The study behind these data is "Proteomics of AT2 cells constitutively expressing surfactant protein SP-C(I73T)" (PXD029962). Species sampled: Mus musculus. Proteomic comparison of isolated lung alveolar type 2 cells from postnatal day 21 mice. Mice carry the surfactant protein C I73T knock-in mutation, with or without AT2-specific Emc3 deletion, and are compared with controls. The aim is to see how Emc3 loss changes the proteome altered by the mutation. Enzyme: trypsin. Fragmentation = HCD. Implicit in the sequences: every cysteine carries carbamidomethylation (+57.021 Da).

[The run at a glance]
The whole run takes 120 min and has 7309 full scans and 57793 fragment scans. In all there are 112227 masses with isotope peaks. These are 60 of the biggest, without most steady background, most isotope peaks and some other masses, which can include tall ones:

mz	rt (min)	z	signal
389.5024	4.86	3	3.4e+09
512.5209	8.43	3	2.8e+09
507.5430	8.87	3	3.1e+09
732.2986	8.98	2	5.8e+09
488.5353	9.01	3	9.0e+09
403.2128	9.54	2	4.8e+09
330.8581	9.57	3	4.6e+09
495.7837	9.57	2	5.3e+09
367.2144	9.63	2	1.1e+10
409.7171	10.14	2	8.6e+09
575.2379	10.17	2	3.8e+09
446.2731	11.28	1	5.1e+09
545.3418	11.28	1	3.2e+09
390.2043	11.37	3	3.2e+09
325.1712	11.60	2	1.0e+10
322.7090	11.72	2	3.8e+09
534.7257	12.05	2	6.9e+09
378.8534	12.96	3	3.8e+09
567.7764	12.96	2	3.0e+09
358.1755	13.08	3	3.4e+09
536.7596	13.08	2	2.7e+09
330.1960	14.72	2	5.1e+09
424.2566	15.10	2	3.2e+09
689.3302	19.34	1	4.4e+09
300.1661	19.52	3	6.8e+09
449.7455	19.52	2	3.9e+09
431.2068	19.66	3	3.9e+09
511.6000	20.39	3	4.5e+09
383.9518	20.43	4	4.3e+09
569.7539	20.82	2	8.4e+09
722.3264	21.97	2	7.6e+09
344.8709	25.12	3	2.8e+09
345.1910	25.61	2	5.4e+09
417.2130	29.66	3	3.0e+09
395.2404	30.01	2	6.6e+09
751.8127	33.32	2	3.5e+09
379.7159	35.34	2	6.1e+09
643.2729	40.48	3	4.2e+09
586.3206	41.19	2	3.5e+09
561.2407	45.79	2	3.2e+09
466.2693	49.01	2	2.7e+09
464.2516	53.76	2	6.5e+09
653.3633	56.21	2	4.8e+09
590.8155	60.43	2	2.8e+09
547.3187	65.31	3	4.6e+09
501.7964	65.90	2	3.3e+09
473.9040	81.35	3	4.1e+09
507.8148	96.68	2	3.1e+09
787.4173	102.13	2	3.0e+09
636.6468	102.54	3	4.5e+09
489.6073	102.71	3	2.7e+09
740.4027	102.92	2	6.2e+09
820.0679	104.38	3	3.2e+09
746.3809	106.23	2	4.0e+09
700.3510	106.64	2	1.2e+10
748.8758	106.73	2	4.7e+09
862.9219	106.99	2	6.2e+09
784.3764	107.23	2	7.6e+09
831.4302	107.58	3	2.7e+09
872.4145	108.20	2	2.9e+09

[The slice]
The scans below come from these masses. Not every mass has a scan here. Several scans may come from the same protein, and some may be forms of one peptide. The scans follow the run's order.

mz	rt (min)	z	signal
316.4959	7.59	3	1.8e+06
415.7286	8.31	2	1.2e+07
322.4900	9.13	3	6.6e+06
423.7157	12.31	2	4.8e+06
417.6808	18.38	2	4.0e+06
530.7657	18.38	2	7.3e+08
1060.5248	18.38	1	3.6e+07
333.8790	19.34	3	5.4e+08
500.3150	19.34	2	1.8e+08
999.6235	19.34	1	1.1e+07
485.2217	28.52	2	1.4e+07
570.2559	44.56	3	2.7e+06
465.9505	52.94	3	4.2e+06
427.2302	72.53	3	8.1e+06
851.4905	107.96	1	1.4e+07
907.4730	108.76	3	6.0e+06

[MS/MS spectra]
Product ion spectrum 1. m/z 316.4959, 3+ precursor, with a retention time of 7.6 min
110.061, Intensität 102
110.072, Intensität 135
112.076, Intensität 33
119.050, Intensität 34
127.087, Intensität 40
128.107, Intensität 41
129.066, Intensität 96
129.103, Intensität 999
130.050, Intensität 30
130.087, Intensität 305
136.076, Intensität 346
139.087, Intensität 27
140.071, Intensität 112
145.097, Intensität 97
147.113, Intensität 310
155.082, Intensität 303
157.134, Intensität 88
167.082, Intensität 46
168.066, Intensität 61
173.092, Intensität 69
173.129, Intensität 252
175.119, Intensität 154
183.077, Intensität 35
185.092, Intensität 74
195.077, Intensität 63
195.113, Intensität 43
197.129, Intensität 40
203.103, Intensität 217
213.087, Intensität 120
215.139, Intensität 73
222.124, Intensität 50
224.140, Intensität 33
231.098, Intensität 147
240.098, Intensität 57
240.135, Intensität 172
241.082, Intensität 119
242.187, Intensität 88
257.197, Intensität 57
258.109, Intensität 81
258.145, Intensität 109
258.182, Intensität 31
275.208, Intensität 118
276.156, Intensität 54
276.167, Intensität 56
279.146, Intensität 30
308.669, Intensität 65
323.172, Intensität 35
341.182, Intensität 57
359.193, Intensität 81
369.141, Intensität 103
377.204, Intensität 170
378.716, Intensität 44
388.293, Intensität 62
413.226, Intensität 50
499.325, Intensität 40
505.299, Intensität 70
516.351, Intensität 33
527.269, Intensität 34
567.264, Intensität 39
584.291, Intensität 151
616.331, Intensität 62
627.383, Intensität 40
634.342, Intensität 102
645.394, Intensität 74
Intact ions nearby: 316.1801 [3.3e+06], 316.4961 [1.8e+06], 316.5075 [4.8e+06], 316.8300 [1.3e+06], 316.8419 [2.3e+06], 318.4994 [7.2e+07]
Assignments: y1 +R 175.12, y2 +T 276.17, y3 +H 413.23, y4 +N 527.27, y5 +G 584.29, y5-NH3 567.26, a2 173.13, imm H 110.07, imm Y 136.08
Possible identities:
#1 TVYGNHTR [99%]
Protein: Acetyl-coenzyme A synthetase, cytoplasmic (Acss2, Q9QXG4)

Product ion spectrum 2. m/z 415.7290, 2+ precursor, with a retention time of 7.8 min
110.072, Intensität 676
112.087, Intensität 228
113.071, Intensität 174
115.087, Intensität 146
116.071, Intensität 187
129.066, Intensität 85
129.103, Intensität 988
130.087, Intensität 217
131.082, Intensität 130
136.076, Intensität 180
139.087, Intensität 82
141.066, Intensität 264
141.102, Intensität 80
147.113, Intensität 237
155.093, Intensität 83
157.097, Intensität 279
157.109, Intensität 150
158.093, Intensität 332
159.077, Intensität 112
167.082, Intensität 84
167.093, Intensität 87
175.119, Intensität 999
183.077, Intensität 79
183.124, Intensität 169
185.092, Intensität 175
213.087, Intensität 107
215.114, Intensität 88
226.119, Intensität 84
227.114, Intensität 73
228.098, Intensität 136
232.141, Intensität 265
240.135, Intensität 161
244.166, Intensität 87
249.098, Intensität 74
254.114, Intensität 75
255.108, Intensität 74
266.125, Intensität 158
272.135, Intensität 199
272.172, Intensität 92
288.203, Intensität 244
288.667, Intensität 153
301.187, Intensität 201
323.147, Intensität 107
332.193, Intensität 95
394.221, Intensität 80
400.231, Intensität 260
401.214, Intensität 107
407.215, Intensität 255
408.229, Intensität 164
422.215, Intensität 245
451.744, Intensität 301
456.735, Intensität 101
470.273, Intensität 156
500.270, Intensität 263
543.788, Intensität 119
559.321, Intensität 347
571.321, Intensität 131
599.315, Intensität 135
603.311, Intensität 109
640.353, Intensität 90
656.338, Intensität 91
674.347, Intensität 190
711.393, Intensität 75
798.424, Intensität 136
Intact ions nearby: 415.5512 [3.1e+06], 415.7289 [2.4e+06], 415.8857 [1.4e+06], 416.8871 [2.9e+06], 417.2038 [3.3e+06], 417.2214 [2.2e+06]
Assignments: y1 +R 175.12, y2 +G 232.14, y5 +LEE 603.31, y6 +A 674.35, b4 470.27, b5 +E 599.32, b6 +G 656.34, y1-H2O 157.11, y1-NH3 158.09, y2-NH3 215.11, a5 571.32, p-NH3²⁺ 407.22, imm R-NH3 112.09
Possible identities:
#1 RALEEGR [98%]
Protein: Branched-chain-amino-acid aminotransferase, mitochondrial (Bcat2, O35855) (or a close relative)

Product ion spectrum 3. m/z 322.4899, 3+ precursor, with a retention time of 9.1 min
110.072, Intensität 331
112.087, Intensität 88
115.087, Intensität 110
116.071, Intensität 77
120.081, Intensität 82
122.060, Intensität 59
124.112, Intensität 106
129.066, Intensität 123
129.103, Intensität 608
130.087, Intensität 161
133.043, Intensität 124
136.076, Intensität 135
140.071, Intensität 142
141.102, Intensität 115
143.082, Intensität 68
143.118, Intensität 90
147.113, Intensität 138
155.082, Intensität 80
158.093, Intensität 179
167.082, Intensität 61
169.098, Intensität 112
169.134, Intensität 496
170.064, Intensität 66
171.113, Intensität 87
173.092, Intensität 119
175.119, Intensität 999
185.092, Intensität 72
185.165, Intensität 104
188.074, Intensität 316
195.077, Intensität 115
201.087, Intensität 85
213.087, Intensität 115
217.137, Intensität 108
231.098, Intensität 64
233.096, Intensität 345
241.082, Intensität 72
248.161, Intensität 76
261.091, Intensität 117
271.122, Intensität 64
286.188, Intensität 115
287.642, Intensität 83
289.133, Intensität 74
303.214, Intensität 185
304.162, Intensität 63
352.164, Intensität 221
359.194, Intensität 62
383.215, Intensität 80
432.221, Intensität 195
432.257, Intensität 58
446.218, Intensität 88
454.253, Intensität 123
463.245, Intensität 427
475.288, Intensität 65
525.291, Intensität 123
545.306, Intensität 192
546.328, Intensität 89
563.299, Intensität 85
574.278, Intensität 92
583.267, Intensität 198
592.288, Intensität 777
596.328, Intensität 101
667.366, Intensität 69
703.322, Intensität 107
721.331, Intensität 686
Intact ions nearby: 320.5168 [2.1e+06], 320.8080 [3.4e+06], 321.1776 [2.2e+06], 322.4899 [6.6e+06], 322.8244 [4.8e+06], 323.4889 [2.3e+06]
Assignments: y1 +R 175.12, y2 +K 303.21, y3 +C 463.25, y4 +E 592.29, y5 +E 721.33, y1-NH3 158.09, y2-NH3 286.19, y3-NH3 446.22, y4-H2O 574.28, y4-H2O²⁺ 287.64, y5-H2O 703.32, y5-H2O²⁺ 352.16, a2 217.14, imm R-NH3 112.09, imm C(cam) 133.04
Possible identities:
#1 LMEECKR [99%]
Protein: Vesicle-associated membrane protein-associated protein A (Vapa, Q9WV55)

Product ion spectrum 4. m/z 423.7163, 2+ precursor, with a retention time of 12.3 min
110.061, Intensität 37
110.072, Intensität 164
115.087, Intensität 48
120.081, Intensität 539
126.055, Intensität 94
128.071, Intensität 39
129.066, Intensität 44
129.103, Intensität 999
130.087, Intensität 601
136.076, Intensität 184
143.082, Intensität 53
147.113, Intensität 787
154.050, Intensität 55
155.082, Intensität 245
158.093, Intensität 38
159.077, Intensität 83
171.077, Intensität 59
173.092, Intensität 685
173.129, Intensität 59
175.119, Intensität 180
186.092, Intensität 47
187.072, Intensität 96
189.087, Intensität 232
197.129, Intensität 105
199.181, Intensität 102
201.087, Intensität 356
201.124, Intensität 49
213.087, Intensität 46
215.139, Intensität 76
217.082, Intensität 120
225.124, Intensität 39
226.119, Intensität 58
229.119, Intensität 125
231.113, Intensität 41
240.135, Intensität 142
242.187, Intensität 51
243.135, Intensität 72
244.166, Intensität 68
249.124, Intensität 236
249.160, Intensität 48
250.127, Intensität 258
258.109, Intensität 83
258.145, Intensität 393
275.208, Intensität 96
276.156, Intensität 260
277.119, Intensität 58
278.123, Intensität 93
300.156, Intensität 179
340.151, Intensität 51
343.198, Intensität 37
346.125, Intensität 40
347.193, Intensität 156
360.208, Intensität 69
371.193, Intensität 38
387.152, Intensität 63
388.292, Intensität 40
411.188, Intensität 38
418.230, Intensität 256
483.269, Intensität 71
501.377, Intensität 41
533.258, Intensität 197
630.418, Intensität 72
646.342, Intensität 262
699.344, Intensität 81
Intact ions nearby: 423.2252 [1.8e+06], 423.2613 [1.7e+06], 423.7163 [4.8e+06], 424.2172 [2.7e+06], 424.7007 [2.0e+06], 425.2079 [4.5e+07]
Assignments: y1 +K 147.11, y2 +E 276.16, y3 +A 347.19, y4 +A 418.23, y5 +D 533.26, y6 +L 646.34, b2 +AE 201.09, y1-H2O 129.10, y1-NH3 130.09, y2-H2O 258.15, b4-H2O 411.19, a2 173.09, int DAA 258.11, int LDA 300.16, int LDAA 371.19, int DAAE 387.15
Possible identities:
#1 AELDAAEK [99%]
Protein: Aspartyl/asparaginyl beta-hydroxylase (Asph, Q8BSY0)

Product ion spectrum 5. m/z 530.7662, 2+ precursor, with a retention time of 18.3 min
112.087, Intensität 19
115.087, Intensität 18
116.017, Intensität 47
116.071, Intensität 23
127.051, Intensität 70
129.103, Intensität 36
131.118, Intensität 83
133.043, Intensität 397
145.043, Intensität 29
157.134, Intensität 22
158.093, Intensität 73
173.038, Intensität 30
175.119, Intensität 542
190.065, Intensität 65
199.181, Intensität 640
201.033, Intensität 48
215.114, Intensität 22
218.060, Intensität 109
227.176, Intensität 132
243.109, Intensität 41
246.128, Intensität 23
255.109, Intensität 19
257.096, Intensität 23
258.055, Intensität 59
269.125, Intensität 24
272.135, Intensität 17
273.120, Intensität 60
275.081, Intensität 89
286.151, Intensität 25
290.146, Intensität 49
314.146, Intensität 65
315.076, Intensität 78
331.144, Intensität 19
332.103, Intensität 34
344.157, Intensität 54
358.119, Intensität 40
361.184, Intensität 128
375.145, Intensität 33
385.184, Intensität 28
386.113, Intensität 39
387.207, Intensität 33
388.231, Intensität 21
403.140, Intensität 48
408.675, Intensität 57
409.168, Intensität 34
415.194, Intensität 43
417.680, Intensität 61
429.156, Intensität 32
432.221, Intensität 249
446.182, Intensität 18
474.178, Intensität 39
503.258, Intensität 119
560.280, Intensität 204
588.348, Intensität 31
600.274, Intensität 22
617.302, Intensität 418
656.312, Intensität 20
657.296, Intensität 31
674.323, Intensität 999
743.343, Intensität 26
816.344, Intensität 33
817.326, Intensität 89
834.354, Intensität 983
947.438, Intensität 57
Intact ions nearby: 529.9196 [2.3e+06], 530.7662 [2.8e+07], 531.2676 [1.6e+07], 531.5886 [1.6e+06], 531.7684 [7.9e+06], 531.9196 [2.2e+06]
Assignments: y1 +R 175.12, y2 +D 290.15, y3 +A 361.18, y4 +A 432.22, y5 +A 503.26, y6 +G 560.28, y7 +G 617.30, y8 +G 674.32, y9 +C 834.35, y9²⁺ 417.68, y10 +L 947.44, b2 +LL 227.18, b3 +C 387.21, y1-NH3 158.09, y2-H2O 272.14, y2-NH3 273.12, y3-NH3 344.16, y4-NH3 415.19, y7-NH3 600.27, y8-H2O 656.31, y8-NH3 657.30, y9-H2O 816.34, y9-NH3 817.33, y9-H2O²⁺ 408.68, y9-NH3²⁺ 409.17, a2 199.18, int CG-CO 190.07, int CG 218.06, int GGGA 243.11, int CGG 275.08, int LCG 331.14, int CGGG 332.10, imm R-NH3 112.09, imm C(cam) 133.04
Possible identities:
#1 LLCGGGAAADR [99%]
Protein: Aldehyde dehydrogenase, mitochondrial (Aldh2, P47738)

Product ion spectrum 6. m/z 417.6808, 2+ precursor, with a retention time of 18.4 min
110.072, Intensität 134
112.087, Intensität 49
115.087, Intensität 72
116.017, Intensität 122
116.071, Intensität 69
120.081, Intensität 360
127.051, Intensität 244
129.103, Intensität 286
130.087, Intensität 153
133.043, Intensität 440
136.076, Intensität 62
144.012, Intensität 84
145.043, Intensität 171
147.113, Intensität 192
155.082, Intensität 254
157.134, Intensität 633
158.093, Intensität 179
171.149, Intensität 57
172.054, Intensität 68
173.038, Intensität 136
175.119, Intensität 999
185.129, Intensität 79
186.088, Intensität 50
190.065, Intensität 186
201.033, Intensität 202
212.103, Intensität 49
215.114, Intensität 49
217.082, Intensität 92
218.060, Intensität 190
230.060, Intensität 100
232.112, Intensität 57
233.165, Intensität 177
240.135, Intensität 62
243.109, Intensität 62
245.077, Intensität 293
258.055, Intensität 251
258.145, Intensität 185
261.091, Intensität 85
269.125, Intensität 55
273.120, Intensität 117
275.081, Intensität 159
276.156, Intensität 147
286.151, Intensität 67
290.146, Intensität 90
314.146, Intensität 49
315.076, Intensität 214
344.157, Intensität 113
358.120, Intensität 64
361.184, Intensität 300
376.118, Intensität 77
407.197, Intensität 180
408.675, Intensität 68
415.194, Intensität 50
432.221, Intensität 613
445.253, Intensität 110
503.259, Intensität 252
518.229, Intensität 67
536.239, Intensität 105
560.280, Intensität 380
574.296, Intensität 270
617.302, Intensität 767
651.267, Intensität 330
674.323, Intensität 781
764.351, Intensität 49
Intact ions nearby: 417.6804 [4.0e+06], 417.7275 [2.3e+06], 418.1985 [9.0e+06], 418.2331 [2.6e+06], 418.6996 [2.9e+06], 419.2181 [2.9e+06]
Relative to scan 5, the neutral mass is about 226.17 Da lighter. The two peak together, so the shorter may have broken off the longer in the ion source. Recurring here: scan 5's y1, y2, y3, y4, y5, y6, y7 and y8.
Assignments: y1 +R 175.12, y2 +D 290.15, y3 +A 361.18, y4 +A 432.22, y5 +A 503.26, y6 +G 560.28, y7 +G 617.30, y8 +G 674.32, b2 +CG 218.06, b3 +G 275.08, y1-NH3 158.09, y2-NH3 273.12, y3-NH3 344.16, y4-NH3 415.19, a1 133.04, a2 190.07, p-H2O²⁺ 408.68, int GGA 186.09, int GGGA 243.11, imm R-NH3 112.09
Possible identities:
#1 CGGGAAADR [99%]
Protein: Aldehyde dehydrogenase, mitochondrial (Aldh2, P47738)

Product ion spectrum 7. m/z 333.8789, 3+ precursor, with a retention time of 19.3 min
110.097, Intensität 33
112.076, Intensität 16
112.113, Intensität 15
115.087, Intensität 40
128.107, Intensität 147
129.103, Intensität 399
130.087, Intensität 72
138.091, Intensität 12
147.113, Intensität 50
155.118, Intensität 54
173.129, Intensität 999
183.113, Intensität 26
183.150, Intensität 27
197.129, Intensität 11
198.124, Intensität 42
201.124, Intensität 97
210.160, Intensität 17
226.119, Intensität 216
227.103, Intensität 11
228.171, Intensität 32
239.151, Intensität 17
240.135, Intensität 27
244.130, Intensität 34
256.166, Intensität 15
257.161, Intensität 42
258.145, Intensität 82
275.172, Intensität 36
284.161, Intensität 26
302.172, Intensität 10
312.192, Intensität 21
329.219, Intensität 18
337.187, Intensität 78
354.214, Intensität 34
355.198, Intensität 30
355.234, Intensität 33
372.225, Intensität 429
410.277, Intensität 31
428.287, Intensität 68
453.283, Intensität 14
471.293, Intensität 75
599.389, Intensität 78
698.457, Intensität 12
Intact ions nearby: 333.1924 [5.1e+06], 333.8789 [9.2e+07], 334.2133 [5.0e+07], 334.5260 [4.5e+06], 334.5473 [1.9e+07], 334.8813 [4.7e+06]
Assignments: y1 +K 147.11, y2 +Q 275.17, y2²⁺ 138.09, y3 +P 372.23, y4 +V 471.29, y5 +K 599.39, y6 +V 698.46, b2 +TV 201.12, b3 +T 302.17, y1-H2O 129.10, y1-NH3 130.09, y2-H2O 257.16, y2-NH3 258.15, y3-H2O 354.21, y3-NH3 355.20, y4-H2O 453.28, b2-H2O 183.11, b3-H2O 284.16, b5-H2O²⁺ 256.17, a2 173.13, int VP 197.13, int PQ-CO 198.12, int PQ 226.12, int VK 228.17, int TVK 329.22, int VTVK 428.29
Possible identities:
#1 TVTVKVPQK [99%]
Protein: Aldehyde dehydrogenase, mitochondrial (Aldh2, P47738)

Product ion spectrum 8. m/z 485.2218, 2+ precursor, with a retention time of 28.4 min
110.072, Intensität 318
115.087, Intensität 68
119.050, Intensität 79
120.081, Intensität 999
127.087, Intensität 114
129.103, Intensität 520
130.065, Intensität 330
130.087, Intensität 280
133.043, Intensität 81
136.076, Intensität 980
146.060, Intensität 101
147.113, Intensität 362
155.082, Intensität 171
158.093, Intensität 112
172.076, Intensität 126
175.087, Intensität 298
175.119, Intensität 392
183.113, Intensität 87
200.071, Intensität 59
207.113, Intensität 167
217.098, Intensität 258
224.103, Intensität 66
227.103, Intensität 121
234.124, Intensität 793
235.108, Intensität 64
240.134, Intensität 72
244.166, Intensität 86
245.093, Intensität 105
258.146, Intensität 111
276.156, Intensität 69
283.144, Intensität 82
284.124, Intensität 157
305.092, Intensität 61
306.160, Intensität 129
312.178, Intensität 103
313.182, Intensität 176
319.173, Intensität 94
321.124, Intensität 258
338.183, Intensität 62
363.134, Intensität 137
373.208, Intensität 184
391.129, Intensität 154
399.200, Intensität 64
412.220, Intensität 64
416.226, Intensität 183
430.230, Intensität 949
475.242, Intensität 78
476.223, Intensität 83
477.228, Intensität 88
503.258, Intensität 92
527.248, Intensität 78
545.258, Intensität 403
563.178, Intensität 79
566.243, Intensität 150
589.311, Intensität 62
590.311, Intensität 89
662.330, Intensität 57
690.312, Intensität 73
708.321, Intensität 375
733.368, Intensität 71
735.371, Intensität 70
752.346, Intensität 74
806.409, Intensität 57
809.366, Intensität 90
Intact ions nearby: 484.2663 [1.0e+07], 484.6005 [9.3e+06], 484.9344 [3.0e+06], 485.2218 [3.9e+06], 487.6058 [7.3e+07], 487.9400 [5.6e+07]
Assignments: y1 +K 147.11, y2 +E 276.16, y3 +P 373.21, y4 +G 430.23, y5 +D 545.26, y6 +Y 708.32, y1-H2O 129.10, y1-NH3 130.09, y2-H2O 258.15, y4-H2O 412.22, y5-H2O 527.25, y6-H2O 690.31, b2-NH3 245.09, a2 234.12, int GP-CO 127.09, int GP 155.08, int PE 227.10, int GPE 284.12, imm F 120.08, imm Y 136.08
Possible identities:
#1 NFYDGPEK [99%]
Protein: NADH dehydrogenase [ubiquinone] 1 beta subcomplex subunit 5, mitochondrial (Ndufb5, Q9CQH3)

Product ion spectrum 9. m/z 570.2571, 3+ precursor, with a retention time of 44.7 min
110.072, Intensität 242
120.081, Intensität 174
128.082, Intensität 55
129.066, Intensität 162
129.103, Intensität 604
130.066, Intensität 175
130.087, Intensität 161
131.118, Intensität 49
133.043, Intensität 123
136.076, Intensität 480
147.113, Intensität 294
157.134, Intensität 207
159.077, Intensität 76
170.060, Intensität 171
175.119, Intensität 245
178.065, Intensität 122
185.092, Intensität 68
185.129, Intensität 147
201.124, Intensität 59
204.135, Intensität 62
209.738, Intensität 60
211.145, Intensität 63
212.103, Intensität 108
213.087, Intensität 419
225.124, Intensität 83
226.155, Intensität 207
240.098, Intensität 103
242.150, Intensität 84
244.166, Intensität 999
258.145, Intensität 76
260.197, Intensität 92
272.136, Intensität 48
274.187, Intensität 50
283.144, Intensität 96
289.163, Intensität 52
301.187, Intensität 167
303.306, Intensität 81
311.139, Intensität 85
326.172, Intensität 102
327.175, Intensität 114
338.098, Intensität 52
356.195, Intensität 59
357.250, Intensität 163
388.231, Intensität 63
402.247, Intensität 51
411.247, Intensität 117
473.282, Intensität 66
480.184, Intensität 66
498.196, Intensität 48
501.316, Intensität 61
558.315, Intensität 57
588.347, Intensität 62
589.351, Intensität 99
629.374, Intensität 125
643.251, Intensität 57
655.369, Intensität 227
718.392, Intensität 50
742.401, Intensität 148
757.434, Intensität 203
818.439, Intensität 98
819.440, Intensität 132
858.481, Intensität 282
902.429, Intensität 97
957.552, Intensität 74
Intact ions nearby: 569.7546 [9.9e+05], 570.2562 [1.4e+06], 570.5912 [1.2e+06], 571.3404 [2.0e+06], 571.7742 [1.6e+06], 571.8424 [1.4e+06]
Assignments: y1 +R 175.12, y2 +V 274.19, y3 +H 411.25, y4 +F 558.32, y5 +P 655.37, y6 +S 742.40, y7 +C 902.43, b2-NH3 240.10, b5-H2O 498.20, imm H 110.07, imm F 120.08, imm C(cam) 133.04, imm Y 136.08
Possible identities:
#1 QQDGSYQCSPFHVR [99%]
Protein: Phosphatidate phosphatase LPIN2 (Lpin2, Q99PI5)

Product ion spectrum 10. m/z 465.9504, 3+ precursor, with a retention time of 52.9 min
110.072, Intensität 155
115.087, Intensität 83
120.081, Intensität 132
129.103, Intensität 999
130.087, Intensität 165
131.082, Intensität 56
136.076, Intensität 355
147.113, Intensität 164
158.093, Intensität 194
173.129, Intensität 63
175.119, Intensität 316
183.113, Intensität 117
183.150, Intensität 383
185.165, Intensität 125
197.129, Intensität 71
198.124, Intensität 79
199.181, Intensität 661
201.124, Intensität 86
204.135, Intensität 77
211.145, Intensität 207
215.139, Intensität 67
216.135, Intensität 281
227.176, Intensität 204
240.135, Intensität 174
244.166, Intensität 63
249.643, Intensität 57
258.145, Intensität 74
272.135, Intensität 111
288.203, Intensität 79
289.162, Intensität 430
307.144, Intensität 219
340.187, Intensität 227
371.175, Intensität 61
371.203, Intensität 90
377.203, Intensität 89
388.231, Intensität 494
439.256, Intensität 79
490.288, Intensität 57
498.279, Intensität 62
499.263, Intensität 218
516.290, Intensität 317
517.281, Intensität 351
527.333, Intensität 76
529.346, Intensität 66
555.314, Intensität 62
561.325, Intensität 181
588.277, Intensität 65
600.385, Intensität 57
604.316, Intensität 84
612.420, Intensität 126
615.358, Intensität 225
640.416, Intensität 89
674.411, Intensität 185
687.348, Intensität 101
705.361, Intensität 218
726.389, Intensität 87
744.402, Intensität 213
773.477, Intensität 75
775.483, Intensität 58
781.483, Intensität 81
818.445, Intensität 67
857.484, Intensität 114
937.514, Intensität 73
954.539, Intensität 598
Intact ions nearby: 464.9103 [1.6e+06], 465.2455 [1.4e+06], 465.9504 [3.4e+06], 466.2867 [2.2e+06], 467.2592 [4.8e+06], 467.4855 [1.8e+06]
Assignments: y1 +R 175.12, y3 +GG 289.16, y4 +V 388.23, y5 +Q 516.29, y6 +V 615.36, y7 +E 744.40, y8 +I 857.48, y9 +P 954.54, b2 +IL 227.18, b7 781.48, y1-NH3 158.09, y3-NH3 272.14, y4-NH3 371.20, y5-NH3 499.26, y7-H2O 726.39, y9-NH3 937.51, a2 199.18, int PIE 340.19, int PIEV 439.26
Possible identities:
#1 ILSKPIEVQVGGR [99%]
Protein: Probable ATP-dependent RNA helicase DDX46 (Ddx46, Q569Z5)
Probably mixed in: ILTSPLCK (2+, m/z 466.27): y1 147.11, y2 307.14, y4 517.28, y5 604.32, y6 705.36, y7 818.45

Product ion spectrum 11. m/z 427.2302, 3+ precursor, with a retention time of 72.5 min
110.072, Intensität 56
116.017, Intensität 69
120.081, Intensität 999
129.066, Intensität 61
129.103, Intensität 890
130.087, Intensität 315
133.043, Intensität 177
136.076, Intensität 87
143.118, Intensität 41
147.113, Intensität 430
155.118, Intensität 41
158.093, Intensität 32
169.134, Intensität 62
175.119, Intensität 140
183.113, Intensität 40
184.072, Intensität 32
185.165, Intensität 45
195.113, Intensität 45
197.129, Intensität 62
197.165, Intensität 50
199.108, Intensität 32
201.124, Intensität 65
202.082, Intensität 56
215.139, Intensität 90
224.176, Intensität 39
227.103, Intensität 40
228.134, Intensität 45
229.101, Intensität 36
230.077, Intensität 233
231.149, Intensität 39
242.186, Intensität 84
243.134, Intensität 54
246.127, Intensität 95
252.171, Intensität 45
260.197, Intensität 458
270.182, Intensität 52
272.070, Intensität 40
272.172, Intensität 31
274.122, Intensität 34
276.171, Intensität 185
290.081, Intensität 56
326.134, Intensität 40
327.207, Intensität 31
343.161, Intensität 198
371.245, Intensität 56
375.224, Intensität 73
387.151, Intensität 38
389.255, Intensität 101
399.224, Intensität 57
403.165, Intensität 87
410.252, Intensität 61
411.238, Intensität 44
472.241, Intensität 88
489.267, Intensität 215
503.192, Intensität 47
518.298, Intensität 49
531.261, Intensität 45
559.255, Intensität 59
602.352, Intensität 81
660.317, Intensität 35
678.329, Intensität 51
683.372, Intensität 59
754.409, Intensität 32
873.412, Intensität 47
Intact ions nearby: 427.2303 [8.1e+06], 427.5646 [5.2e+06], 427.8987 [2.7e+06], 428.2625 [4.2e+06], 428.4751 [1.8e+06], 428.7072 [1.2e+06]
Assignments: y1 +K 147.11, y2 +I 260.20, y3 +D 375.22, y4 +N 489.27, y5 +L 602.35, b2 +FK 276.17, b3 +I 389.26, b4 +E 518.30, b5 +C 678.33, y1-H2O 129.10, y1-NH3 130.09, y2-H2O 242.19, y4-NH3 472.24, y7-H2O 873.41, b3-H2O 371.25, b5-H2O 660.32, int ND-CO 202.08, int IE-CO 215.14, int LN 228.13, int ND 230.08, int IE 243.13, int CL-CO 246.13, int EC-H2O 272.07, int CL 274.12, int EC 290.08, int LND 343.16, int IEC 403.17, int CLND 503.19, int KIEC 531.26, imm F 120.08, imm C(cam) 133.04
Possible identities:
#1 FKIECLNDIK [99%]
Protein: Phosphatidate phosphatase LPIN2 (Lpin2, Q99PI5)

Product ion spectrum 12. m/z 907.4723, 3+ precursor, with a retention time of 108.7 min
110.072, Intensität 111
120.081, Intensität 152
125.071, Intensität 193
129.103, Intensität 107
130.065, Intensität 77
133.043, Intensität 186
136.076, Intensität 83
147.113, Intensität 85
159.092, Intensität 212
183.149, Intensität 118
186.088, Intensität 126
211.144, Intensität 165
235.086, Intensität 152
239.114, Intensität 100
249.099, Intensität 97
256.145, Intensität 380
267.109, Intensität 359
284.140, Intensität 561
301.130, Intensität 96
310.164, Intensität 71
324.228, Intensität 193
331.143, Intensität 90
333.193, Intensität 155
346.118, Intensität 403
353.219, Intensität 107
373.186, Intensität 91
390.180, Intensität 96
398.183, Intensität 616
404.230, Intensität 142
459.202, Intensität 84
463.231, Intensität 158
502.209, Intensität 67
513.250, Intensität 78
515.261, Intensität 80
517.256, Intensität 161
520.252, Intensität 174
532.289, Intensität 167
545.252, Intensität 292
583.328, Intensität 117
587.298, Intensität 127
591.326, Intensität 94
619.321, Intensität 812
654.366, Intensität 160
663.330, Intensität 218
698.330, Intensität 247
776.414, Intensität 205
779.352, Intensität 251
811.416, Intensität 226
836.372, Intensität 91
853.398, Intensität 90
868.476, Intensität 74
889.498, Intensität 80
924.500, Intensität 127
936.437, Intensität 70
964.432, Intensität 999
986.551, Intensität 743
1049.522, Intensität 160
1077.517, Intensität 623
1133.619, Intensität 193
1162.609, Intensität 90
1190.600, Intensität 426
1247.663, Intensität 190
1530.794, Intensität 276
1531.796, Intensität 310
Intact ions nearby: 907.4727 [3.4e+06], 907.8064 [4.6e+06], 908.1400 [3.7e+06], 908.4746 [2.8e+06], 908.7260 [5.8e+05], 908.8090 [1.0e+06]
Assignments: y1 +K 147.11, y2 +W 333.19, y3 +A 404.23, y4 +Q 532.29, y5 +M 663.33, y6 +L 776.41, y7 +L 889.50, y8 +P 986.55, y9 +F 1133.62, y10 +N 1247.66, y12 +PW 1530.79, b2 +HE 267.11, b4 +PV 463.23, b5 +G 520.25, b6 +V 619.32, b6²⁺ 310.16, b7 +C 779.35, b7²⁺ 390.18, b8 +G 836.37, b9 +Q 964.43, b10 +I 1077.52, b11 +I 1190.60, y1-H2O 129.10, y4-NH3 515.26, b2-H2O 249.10, a2 239.11, a6 591.33, a9 936.44, a10 1049.52, a11 1162.61, int IP-CO 183.15, int GQ 186.09, int IP 211.14, int PW-CO 256.15, int PW 284.14, int WN 301.13, int IIP 324.23, int MQA 331.14, int CGQ 346.12, int PVGV 353.22, int PWN 398.18, int CGQI 459.20, int PVGVC 513.25, int PWNF 545.25, int PLLMQ 583.33, int PLLMQA 654.37, imm H 110.07, imm F 120.08, imm C(cam) 133.04, imm W 159.09, y12+i 1531.80
Possible identities:
#1 HEPVGVCGQIIPWNFPLLMQAWK [99%]
Protein: Aldehyde dehydrogenase, mitochondrial (Aldh2, P47738)

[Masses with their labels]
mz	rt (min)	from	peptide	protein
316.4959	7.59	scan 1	TVYGNHTR	Acss2
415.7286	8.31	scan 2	RALEEGR	Bcat2 (or a close relative)
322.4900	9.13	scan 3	LMEECKR	Vapa
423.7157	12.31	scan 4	AELDAAEK	Asph
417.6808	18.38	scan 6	CGGGAAADR	Aldh2
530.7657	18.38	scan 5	LLCGGGAAADR	Aldh2
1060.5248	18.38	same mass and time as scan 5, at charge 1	LLCGGGAAADR	Aldh2
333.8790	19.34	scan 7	TVTVKVPQK	Aldh2
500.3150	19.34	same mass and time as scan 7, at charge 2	TVTVKVPQK	Aldh2
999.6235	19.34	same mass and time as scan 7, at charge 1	TVTVKVPQK	Aldh2
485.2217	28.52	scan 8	NFYDGPEK	Ndufb5
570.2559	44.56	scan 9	QQDGSYQCSPFHVR	Lpin2
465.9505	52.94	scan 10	ILSKPIEVQVGGR	Ddx46
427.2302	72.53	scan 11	FKIECLNDIK	Lpin2
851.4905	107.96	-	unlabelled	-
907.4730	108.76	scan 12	HEPVGVCGQIIPWNFPLLMQAWK	Aldh2

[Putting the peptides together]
- Scans 5, 6, 7 and 12: 4 peptides of Aldehyde dehydrogenase, mitochondrial (Aldh2, P47738). These scans cover residues 175-197, 386-396 and 509-517 of its 519 residues.
- Scans 9 and 11: 2 peptides of Phosphatidate phosphatase LPIN2 (Lpin2, Q99PI5). These scans cover residues 38-51 and 783-792 of its 893 residues.